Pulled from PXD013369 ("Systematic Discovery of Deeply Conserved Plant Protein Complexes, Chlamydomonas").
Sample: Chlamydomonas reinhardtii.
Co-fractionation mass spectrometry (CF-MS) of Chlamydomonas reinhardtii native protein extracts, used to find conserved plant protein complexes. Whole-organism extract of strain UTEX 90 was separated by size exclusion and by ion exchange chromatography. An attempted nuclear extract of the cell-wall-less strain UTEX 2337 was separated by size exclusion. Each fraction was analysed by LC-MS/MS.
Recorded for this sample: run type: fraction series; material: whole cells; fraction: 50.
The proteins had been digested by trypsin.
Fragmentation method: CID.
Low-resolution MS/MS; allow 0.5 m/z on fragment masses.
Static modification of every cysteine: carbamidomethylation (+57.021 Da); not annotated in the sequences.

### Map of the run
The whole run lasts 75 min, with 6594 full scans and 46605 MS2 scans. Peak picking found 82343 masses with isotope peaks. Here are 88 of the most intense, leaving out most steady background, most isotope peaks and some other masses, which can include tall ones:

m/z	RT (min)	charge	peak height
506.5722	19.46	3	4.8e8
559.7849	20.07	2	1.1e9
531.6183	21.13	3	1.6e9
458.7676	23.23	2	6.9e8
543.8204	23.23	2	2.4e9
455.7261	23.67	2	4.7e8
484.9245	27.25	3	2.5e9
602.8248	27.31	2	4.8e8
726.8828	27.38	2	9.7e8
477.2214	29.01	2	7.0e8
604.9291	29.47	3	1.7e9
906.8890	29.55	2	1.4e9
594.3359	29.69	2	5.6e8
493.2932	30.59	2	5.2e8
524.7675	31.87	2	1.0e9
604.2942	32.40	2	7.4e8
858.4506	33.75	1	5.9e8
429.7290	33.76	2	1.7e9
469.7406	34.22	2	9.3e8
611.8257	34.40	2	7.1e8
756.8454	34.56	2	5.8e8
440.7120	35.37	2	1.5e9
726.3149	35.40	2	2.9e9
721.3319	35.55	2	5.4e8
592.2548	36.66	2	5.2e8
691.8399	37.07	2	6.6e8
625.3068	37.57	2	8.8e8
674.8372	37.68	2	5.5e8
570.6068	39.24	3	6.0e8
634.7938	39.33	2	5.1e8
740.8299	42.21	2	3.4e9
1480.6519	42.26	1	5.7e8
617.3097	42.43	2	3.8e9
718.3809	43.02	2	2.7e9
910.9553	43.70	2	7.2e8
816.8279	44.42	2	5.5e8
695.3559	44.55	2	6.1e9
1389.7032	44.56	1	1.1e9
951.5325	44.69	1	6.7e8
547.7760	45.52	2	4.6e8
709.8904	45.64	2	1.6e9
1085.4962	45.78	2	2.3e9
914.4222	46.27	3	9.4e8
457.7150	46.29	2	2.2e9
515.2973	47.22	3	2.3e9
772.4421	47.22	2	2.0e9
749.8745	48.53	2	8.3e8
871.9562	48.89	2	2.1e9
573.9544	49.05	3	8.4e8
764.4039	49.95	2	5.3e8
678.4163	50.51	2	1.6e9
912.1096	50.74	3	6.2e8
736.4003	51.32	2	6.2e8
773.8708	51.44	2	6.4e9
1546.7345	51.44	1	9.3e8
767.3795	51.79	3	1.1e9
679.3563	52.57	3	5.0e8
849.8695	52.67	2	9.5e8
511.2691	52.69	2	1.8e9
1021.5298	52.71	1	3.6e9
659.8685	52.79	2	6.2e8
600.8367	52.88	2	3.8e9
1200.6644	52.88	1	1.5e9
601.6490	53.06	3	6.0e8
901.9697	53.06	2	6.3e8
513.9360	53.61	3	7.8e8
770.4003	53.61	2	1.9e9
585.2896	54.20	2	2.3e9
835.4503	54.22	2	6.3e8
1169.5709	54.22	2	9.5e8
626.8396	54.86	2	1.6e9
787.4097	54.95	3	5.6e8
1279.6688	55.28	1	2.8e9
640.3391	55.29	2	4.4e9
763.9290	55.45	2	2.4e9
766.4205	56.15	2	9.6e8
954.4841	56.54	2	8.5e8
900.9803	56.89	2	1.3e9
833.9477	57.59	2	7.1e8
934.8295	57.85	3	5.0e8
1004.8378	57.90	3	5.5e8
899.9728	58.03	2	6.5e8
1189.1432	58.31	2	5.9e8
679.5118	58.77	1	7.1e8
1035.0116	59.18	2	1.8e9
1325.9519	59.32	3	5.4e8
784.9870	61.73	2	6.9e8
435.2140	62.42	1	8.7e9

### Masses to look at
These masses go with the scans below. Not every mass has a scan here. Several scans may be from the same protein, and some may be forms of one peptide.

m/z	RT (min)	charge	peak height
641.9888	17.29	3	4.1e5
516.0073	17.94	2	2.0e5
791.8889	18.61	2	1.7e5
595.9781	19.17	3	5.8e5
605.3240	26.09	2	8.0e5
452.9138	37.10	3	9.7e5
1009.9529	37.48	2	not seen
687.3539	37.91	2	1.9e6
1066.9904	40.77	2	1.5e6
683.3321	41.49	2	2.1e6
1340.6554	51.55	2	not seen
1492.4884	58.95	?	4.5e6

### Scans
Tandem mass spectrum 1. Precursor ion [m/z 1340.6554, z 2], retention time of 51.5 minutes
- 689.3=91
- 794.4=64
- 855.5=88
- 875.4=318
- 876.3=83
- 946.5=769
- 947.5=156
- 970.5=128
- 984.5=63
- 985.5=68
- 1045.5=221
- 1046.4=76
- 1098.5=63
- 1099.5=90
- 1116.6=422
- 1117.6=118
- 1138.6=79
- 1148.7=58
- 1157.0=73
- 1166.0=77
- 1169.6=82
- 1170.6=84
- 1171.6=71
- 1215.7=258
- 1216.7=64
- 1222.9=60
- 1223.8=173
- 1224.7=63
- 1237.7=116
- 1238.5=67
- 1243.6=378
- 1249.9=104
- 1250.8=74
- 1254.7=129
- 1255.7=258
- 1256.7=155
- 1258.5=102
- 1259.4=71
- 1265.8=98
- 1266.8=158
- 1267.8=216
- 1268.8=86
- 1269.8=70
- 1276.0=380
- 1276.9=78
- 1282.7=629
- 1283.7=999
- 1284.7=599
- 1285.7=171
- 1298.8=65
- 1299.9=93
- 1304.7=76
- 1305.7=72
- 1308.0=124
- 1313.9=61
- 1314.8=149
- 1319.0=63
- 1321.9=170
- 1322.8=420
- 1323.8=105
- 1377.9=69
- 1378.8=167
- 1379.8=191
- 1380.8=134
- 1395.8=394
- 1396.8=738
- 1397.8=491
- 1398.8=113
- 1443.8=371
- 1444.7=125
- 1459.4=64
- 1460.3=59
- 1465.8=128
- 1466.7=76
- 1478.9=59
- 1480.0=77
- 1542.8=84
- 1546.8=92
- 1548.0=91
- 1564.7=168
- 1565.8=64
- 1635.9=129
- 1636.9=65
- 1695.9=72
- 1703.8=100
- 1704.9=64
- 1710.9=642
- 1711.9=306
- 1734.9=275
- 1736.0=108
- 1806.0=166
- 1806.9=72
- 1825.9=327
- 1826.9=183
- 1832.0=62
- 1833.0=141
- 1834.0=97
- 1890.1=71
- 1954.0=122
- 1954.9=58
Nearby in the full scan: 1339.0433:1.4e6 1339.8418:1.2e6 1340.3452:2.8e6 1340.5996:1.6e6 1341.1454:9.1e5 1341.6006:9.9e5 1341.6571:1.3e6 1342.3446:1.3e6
First choice: VAEADVAAQDPAVEVVAVAGEGEEAGAR
Probability correct: 0.99
Protein: Plastid lipid-associated protein/fibrillin conserved domain-containing protein (CHLRE_14g611450v5, A0A2K3CX90)
Ion assignments:
y7	689.3
b9	855.5
y9	875.4
y9 isotope	876.3
y10	946.5
y10 isotope	947.5
b10	970.5
y11	1045.5
y11 isotope	1046.4
y12-NH3	1099.5
y12	1116.6
y12 isotope	1117.6
b12	1138.6
y13	1215.7
y13 isotope	1216.7
b13	1237.7
y26²⁺	1255.7
y14	1314.8
y15	1443.8
y15 isotope	1444.7
b15	1465.8
b15 isotope	1466.7
y16	1542.8
b16-H2O	1546.8
b16-H2O isotope	1548.0
b16	1564.7
b16 isotope	1565.8
b17	1635.9
b17 isotope	1636.9
y18	1710.9
y18 isotope	1711.9
b18	1734.9
b18 isotope	1736.0
b19	1806.0
b19 isotope	1806.9
y19	1825.9
y19 isotope	1826.9
y20	1954.0
y20 isotope	1954.9

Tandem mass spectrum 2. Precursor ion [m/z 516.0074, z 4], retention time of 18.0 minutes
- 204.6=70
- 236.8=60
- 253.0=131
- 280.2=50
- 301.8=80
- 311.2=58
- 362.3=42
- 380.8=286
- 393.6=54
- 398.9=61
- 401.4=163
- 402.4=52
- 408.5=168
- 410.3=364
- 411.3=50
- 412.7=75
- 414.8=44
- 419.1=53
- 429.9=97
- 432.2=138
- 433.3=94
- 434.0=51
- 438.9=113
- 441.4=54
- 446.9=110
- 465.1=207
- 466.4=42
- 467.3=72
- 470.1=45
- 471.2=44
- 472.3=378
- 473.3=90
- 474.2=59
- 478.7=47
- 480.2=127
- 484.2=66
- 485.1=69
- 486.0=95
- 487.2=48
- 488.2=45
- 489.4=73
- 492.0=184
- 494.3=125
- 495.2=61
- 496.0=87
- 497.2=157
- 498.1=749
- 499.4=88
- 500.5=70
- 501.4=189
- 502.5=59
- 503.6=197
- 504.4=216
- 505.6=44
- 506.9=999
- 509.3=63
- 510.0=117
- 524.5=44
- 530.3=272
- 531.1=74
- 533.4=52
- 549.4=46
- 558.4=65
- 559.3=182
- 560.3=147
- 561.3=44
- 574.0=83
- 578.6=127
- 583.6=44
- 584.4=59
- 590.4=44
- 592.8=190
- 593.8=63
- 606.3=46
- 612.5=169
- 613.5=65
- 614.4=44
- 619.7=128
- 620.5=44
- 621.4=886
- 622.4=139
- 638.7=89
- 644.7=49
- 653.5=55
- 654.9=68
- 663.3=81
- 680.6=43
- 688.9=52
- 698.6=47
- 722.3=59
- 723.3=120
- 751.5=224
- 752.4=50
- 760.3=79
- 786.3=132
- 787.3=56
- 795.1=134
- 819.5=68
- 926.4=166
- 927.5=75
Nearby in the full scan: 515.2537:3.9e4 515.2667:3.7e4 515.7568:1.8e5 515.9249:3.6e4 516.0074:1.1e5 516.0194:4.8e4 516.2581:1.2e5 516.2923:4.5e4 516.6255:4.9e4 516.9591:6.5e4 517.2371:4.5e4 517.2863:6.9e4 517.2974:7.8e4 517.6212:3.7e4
First choice: KGGAKDEGAEGPSGPYSPTVR as its M+1 isotope
Probability correct: 0.99
Protein: isoleucine--tRNA ligase (CHLRE_16g689871v5, A0A2K3CW82)
Ion assignments:
y7²⁺	410.3
y8²⁺	438.9
y4	472.3
y4 isotope	473.3
b11-H2O²⁺	492.0
y5 or y11²⁺	559.3
b13²⁺	592.8
b14-H2O²⁺	612.5
b14²⁺	621.4
y6	722.3
b16²⁺	751.5
b17²⁺	795.1
y7	819.5

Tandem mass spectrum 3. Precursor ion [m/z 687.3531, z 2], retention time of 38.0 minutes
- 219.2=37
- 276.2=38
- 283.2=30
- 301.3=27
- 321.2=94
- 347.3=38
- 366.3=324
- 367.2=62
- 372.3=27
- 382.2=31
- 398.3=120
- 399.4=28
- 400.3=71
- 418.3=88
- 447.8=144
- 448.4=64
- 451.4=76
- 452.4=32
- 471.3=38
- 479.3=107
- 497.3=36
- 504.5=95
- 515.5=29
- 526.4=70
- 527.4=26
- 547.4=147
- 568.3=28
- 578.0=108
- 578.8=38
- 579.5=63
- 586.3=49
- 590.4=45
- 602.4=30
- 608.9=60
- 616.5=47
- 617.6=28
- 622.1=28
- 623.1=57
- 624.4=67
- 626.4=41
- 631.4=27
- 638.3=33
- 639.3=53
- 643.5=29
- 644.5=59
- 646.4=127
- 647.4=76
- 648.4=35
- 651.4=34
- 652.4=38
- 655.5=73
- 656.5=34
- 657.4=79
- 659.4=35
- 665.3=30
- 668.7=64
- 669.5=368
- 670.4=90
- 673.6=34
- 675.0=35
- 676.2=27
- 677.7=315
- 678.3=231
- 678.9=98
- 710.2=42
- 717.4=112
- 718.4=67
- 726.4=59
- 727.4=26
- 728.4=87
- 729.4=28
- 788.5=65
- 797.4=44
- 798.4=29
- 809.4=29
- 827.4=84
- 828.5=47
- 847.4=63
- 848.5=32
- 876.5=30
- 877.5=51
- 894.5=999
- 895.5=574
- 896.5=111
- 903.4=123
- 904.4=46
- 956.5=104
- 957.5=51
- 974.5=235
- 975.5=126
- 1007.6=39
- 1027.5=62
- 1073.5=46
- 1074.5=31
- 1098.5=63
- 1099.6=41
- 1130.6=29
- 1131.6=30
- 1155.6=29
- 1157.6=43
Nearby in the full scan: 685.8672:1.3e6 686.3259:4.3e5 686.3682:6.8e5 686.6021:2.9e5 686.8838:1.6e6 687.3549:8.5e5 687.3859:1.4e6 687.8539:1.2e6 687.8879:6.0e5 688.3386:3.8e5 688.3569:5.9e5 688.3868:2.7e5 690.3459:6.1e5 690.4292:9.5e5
First choice: AASAVADAAVEAATR
Probability correct: 0.99
Protein: Plastid lipid-associated protein/fibrillin conserved domain-containing protein (CHLRE_14g611450v5, A0A2K3CX90)
Ion assignments:
y2	276.2
b4-H2O	283.2
b4	301.3
y3	347.3
a5	372.3
b5-H2O	382.2
y4	418.3
b6	471.3
y5	547.4
b7-H2O	568.3
b7	586.3
b8-H2O	639.3
y6	646.4
b8	657.4
prec-H2O²⁺	678.3
y7	717.4
y7 isotope	718.4
b9	728.4
b9 isotope	729.4
y8	788.5
b10-H2O	809.4
b10	827.4
b10 isotope	828.5
y9	903.4
y9 isotope	904.4
b11	956.5
y10	974.5
y10 isotope	975.5
b12	1027.5
y11	1073.5
y11 isotope	1074.5
b13	1098.5
b13 isotope	1099.6

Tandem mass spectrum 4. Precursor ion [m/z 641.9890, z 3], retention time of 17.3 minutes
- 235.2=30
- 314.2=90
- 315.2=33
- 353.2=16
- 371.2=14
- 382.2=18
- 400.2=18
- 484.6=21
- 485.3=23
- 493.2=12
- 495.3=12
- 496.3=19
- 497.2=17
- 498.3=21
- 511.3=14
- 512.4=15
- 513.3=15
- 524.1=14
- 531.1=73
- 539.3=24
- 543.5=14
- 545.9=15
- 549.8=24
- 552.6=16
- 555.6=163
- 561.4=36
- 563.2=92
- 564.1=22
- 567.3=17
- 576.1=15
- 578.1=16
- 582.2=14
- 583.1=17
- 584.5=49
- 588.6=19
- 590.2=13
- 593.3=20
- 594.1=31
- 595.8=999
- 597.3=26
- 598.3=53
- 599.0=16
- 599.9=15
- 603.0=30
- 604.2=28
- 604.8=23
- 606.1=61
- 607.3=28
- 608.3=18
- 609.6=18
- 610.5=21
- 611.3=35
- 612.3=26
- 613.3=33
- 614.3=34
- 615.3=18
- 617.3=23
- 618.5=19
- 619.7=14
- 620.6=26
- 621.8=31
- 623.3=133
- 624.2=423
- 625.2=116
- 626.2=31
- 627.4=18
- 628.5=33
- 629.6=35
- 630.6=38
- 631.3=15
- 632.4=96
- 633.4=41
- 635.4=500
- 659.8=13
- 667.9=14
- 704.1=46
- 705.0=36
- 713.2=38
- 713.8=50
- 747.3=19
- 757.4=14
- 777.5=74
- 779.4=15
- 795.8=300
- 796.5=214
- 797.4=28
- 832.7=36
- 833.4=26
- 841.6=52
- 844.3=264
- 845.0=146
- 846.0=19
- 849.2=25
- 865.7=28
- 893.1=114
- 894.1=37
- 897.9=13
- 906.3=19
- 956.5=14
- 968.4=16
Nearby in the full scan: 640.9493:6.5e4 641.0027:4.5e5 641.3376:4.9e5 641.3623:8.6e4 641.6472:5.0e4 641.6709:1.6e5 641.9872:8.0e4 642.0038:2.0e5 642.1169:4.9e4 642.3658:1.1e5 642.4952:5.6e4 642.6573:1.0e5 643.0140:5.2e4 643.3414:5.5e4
First choice: not identified

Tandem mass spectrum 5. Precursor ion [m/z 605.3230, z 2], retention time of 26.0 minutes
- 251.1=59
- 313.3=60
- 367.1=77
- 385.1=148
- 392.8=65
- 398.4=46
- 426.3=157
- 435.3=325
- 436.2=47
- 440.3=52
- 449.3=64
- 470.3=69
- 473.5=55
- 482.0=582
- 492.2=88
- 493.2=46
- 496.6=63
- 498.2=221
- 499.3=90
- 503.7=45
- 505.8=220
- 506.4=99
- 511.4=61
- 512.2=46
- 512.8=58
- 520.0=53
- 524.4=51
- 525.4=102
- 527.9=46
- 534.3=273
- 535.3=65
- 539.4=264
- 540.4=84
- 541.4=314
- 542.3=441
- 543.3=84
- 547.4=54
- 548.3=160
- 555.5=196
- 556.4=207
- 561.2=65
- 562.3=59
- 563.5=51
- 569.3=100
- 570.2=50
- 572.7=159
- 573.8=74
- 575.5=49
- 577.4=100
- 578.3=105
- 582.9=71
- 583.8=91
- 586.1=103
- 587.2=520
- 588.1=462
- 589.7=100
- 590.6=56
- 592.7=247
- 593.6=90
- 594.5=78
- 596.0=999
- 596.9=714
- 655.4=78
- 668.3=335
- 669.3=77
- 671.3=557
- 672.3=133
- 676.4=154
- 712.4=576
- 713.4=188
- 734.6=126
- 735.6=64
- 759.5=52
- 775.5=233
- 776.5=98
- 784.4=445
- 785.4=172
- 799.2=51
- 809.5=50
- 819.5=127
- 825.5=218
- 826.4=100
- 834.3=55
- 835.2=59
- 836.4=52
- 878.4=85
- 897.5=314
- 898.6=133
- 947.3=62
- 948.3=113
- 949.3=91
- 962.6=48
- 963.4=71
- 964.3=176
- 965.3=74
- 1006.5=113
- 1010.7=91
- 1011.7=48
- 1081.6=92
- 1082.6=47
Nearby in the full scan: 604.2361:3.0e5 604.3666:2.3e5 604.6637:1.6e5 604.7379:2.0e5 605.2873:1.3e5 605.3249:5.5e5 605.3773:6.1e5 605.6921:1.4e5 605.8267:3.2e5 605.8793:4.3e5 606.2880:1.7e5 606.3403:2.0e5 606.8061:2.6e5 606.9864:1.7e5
First choice: CSHLGLPIQGK
Probability correct: 0.99
Protein: Uncharacterized protein (CHLRE_02g093650v5, A8I9I9)
Ion assignments:
b3-H2O	367.1
b3	385.1
a4	470.3
y9²⁺	482.0
b4	498.2
b4 isotope	499.3
y10²⁺ or y5-NH3	525.4
y5	542.3
y5 isotope	543.3
prec-H2O²⁺	596.0
y6	655.4
b6	668.3
b6 isotope	669.3
y7	712.4
y7 isotope	713.4
y8	825.5
y8 isotope	826.4
b8	878.4
y9	962.6
b9	1006.5

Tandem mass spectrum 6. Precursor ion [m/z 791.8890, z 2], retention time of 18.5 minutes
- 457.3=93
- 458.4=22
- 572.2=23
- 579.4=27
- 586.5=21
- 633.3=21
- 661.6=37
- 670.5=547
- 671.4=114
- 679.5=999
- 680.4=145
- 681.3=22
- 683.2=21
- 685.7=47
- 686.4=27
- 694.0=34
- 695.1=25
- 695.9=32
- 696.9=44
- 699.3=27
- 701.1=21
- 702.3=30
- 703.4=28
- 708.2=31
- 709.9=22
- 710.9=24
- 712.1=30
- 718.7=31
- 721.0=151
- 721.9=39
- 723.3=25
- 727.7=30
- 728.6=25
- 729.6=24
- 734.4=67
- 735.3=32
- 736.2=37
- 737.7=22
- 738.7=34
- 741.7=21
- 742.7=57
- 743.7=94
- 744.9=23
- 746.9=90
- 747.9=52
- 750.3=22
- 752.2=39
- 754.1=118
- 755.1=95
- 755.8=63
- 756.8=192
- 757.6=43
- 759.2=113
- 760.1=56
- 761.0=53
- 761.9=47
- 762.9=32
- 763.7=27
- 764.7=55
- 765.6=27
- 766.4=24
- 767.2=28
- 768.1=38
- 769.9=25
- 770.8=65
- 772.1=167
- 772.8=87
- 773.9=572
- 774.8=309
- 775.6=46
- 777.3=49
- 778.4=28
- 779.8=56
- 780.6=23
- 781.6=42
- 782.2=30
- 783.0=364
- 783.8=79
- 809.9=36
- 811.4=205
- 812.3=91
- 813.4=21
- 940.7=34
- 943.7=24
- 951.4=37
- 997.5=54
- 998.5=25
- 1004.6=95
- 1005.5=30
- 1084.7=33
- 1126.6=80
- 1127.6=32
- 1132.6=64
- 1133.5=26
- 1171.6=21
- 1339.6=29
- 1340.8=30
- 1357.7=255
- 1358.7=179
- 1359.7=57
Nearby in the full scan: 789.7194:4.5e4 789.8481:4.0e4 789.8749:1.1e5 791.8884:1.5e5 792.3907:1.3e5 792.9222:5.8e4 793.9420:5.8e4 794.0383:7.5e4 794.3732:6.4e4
First choice: AATPASSGEPAADPAAAK
Probability correct: 0.99
Protein: SnoaL-like domain-containing protein (CHLRE_03g153750v5, A0A2K3DVW2)
Ion assignments:
y5	457.3
y5 isotope	458.4
y6	572.2
y15²⁺	670.5
y16²⁺	721.0
y17²⁺	756.8
prec-H2O²⁺	783.0
y9	811.4
y9 isotope	812.3
y11	997.5
y11 isotope	998.5
y12	1084.7
b13	1126.6
b13 isotope	1127.6
y13	1171.6
y15	1339.6
y15 isotope	1340.8

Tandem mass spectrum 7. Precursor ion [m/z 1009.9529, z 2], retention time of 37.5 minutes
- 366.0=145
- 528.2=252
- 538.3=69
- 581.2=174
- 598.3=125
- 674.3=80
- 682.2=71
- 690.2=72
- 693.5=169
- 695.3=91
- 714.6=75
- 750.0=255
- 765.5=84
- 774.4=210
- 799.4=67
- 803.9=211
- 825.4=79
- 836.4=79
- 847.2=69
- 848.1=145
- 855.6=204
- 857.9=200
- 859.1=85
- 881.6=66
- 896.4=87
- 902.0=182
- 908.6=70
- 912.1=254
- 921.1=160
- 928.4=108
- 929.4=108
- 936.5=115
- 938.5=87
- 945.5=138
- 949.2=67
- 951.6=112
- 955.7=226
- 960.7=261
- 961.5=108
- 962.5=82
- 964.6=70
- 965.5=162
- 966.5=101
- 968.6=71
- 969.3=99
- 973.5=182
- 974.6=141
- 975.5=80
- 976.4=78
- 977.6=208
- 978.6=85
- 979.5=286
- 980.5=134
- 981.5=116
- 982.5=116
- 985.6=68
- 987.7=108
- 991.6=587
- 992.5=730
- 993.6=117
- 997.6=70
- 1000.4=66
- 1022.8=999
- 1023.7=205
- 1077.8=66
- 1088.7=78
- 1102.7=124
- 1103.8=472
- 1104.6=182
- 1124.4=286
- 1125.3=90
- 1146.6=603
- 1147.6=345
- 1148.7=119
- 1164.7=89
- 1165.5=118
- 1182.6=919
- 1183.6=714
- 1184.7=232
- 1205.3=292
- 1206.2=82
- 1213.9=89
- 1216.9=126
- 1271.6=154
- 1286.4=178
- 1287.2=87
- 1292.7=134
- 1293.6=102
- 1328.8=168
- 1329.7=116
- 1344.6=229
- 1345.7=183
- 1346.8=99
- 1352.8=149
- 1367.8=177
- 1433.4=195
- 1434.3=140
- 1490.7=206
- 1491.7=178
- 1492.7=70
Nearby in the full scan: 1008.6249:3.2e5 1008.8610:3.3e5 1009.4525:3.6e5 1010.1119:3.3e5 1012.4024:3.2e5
First choice: no confident match

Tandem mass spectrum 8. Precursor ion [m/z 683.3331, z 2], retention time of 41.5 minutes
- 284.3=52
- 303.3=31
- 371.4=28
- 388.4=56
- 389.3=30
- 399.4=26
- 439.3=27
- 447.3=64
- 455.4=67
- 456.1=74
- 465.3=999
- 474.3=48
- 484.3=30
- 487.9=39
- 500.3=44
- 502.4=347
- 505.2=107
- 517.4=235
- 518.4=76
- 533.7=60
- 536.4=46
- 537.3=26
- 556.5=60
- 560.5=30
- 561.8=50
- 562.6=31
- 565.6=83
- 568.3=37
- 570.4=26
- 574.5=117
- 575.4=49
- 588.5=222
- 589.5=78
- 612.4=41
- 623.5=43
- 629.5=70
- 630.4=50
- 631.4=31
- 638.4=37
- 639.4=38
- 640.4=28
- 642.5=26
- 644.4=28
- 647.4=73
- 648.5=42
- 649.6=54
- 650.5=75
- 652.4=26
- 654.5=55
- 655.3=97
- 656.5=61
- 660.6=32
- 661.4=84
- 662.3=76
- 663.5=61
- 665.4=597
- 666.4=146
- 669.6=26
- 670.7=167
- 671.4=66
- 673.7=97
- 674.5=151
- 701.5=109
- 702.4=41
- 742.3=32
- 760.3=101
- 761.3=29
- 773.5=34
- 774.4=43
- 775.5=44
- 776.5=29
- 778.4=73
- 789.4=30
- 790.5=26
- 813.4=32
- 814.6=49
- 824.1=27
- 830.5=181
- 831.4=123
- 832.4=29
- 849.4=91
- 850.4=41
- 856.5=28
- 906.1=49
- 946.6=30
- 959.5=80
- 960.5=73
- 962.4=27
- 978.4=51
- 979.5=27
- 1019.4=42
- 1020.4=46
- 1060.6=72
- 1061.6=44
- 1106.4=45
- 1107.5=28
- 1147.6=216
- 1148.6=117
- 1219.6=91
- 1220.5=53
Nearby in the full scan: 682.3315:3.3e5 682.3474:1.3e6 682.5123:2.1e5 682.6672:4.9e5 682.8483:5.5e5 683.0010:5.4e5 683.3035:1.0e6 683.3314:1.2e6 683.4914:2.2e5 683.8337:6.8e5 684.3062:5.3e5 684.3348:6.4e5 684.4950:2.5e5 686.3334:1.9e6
First choice: SMSTEELAEQLK
Probability correct: 0.99
Protein: WW domain-containing protein (CHLRE_01g009300v5, A0A2K3E5C9)
Ion assignments:
y3	388.4
y4-NH3	500.3
y4	517.4
y4 isotope	518.4
b5	536.4
y10²⁺	574.5
y5	588.5
y5 isotope	589.5
b6	665.4
b6 isotope	666.4
prec-H2O²⁺	674.5
y6	701.5
y6 isotope	702.4
b7-H2O	760.3
b7-H2O isotope	761.3
b7	778.4
y7-NH3	813.4
y7	830.5
y7 isotope	831.4
b8	849.4
b8 isotope	850.4
y8	959.5
b9	978.4
b9 isotope	979.5
y9	1060.6
y9 isotope	1061.6
b10	1106.4
b10 isotope	1107.5
y10	1147.6
y10 isotope	1148.6
b11	1219.6
b11 isotope	1220.5

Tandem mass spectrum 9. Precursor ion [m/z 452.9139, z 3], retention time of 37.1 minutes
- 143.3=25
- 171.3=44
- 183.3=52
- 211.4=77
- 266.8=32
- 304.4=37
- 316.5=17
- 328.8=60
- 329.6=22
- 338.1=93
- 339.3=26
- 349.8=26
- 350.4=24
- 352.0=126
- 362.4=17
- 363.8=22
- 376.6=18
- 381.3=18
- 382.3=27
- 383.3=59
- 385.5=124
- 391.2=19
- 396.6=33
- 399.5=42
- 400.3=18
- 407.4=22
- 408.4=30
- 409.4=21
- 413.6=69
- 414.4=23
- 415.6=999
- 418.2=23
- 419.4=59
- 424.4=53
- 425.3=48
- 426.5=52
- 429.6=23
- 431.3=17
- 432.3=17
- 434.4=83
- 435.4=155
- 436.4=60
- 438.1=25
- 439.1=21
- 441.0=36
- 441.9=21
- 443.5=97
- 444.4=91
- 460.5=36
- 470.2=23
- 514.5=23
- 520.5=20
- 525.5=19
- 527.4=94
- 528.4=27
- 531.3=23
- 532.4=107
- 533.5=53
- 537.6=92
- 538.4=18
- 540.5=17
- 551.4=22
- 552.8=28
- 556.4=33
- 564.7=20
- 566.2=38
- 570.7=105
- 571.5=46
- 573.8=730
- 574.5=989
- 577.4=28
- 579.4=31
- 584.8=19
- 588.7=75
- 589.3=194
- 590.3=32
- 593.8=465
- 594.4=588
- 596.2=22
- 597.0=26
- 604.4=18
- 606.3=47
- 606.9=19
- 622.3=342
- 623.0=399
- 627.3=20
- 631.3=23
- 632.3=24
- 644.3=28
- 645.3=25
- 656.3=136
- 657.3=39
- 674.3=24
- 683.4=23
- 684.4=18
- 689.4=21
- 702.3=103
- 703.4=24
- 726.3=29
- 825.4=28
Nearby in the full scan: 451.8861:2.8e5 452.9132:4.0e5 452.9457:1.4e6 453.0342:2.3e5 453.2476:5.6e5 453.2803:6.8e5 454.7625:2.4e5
First choice: AVLTHGFVLDER
Probability correct: 0.90
Protein: isoleucine--tRNA ligase (CHLRE_16g689871v5, A0A2K3CW82)
Ion assignments:
b10²⁺	527.4
y4	532.4
y9²⁺	537.6
b6	579.4
y10²⁺	593.8
y5	631.3
b7	726.3
b8	825.4

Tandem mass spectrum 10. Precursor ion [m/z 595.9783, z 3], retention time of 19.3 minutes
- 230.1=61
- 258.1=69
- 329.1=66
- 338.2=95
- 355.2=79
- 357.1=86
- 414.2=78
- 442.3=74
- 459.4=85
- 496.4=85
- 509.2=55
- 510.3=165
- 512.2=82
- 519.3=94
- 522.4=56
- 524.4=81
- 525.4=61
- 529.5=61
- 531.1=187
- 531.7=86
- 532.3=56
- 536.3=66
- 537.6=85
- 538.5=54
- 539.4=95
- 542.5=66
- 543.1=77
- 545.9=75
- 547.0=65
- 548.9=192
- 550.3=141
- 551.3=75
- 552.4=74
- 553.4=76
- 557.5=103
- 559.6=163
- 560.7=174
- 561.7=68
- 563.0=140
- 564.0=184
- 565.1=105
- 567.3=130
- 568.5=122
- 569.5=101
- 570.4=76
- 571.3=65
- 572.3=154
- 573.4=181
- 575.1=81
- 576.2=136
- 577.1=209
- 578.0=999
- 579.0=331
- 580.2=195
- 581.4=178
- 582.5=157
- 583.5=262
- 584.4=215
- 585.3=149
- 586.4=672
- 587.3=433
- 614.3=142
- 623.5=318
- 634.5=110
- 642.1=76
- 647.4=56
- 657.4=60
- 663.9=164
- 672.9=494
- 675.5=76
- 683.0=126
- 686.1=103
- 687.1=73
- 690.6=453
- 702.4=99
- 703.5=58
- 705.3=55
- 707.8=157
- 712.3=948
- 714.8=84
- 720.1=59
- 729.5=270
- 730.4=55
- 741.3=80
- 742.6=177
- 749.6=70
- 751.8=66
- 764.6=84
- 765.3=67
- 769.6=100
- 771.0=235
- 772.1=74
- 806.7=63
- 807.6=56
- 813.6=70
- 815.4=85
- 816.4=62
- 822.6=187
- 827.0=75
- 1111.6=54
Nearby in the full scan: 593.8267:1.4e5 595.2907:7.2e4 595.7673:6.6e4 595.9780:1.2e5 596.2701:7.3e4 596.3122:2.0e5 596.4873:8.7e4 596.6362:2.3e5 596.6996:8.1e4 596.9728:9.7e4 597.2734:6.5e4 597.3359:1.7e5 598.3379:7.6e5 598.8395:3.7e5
First choice: AADALVTTRPDTDAGRR
Probability correct: 0.99
Protein: Plastid lipid-associated protein/fibrillin conserved domain-containing protein (CHLRE_14g611450v5, A0A2K3CX90)
Ion assignments:
b3	258.1
b4	329.1
y4	459.4
y9²⁺	522.4
y15³⁺	548.9
a7 or y11-H2O²⁺	614.3
y11²⁺	623.5
y6-H2O	657.4
y12²⁺	672.9
y6	675.5
y13²⁺	729.5
y15²⁺	822.6
b11	1111.6

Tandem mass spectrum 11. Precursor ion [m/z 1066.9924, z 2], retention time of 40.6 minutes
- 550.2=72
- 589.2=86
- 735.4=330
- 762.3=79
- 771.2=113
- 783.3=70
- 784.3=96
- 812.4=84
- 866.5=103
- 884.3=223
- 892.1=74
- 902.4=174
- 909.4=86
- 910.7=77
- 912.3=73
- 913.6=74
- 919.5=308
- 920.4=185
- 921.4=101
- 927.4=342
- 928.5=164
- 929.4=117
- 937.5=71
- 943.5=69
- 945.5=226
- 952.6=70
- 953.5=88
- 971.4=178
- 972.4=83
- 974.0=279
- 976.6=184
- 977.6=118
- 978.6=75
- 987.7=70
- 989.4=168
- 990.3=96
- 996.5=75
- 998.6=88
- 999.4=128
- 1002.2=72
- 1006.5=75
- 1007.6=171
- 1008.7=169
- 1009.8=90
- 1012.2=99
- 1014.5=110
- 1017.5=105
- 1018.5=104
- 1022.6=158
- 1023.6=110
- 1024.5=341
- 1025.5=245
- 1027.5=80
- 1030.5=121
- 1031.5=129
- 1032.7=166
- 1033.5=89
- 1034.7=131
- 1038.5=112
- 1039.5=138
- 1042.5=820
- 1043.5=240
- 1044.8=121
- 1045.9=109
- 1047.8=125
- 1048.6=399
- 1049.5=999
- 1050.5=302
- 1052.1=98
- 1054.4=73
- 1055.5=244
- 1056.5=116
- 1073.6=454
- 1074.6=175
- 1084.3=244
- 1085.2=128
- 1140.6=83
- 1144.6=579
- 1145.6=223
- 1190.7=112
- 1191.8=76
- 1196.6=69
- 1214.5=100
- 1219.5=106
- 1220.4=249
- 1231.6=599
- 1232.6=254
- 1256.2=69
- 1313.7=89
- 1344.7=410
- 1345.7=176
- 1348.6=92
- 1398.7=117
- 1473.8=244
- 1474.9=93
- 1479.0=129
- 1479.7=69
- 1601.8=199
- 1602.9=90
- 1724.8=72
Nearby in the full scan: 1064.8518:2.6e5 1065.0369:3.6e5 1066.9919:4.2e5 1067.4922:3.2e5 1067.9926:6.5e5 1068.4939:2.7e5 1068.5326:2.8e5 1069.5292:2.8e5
First choice: GSDGGSAGAELSAPGPSPSAAFDK
Probability correct: 0.99
Protein: Plastid lipid-associated protein/fibrillin conserved domain-containing protein (CHLRE_14g611450v5, A0A2K3CX90)
Ion assignments:
b8	589.2
y7	735.4
b10-H2O	771.2
b11-H2O	884.3
b11	902.4
y9	919.5
y9 isotope	920.4
y21²⁺	937.5
b12-H2O	971.4
b12-H2O isotope	972.4
y10	976.6
y10 isotope	977.6
b12	989.4
b12 isotope	990.3
y23²⁺	1038.5
b13-H2O	1042.5
b13-H2O isotope	1043.5
y11-H2O	1055.5
y11	1073.6
y11 isotope	1074.6
y12	1144.6
y12 isotope	1145.6
b15-H2O	1196.6
b15	1214.5
y13	1231.6
y13 isotope	1232.6
y14	1344.7
y14 isotope	1345.7
b17	1398.7
y15	1473.8
y15 isotope	1474.9
y17	1601.8
y17 isotope	1602.9
b21	1724.8

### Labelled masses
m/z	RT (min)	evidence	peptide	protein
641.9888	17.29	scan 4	unknown	-
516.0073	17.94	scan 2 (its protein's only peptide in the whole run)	KGGAKDEGAEGPSGPYSPTVR as its M+1 isotope	isoleucine--tRNA ligase (A0A2K3CW82) (rests on one peptide)
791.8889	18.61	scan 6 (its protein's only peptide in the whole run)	AATPASSGEPAADPAAAK	SnoaL-like domain-containing protein (A0A2K3DVW2) (rests on one peptide)
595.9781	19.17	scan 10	AADALVTTRPDTDAGRR	Plastid lipid-associated protein/fibrillin conserved domain-containing protein (A0A2K3CX90)
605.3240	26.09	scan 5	CSHLGLPIQGK	Uncharacterized protein (A8I9I9)
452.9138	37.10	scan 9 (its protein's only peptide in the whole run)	AVLTHGFVLDER	isoleucine--tRNA ligase (A0A2K3CW82) (rests on one peptide)
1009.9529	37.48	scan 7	unknown	-
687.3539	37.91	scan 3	AASAVADAAVEAATR	Plastid lipid-associated protein/fibrillin conserved domain-containing protein (A0A2K3CX90)
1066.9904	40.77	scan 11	GSDGGSAGAELSAPGPSPSAAFDK	Plastid lipid-associated protein/fibrillin conserved domain-containing protein (A0A2K3CX90)
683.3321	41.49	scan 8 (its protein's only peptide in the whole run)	SMSTEELAEQLK	WW domain-containing protein (A0A2K3E5C9) (rests on one peptide)
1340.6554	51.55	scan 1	VAEADVAAQDPAVEVVAVAGEGEEAGAR	Plastid lipid-associated protein/fibrillin conserved domain-containing protein (A0A2K3CX90)
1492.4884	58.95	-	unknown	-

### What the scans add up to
- Scans 1, 3, 10 and 11: 4 peptides of Plastid lipid-associated protein/fibrillin conserved domain-containing protein (CHLRE_14g611450v5, A0A2K3CX90). These scans cover residues 215-231, 1388-1402, 1413-1436 and 1584-1611 of its 2559 residues.
- Scans 2 and 9: 2 peptides of isoleucine--tRNA ligase (CHLRE_16g689871v5, A0A2K3CW82). These scans cover residues 57-77 and 688-699 of its 1080 residues.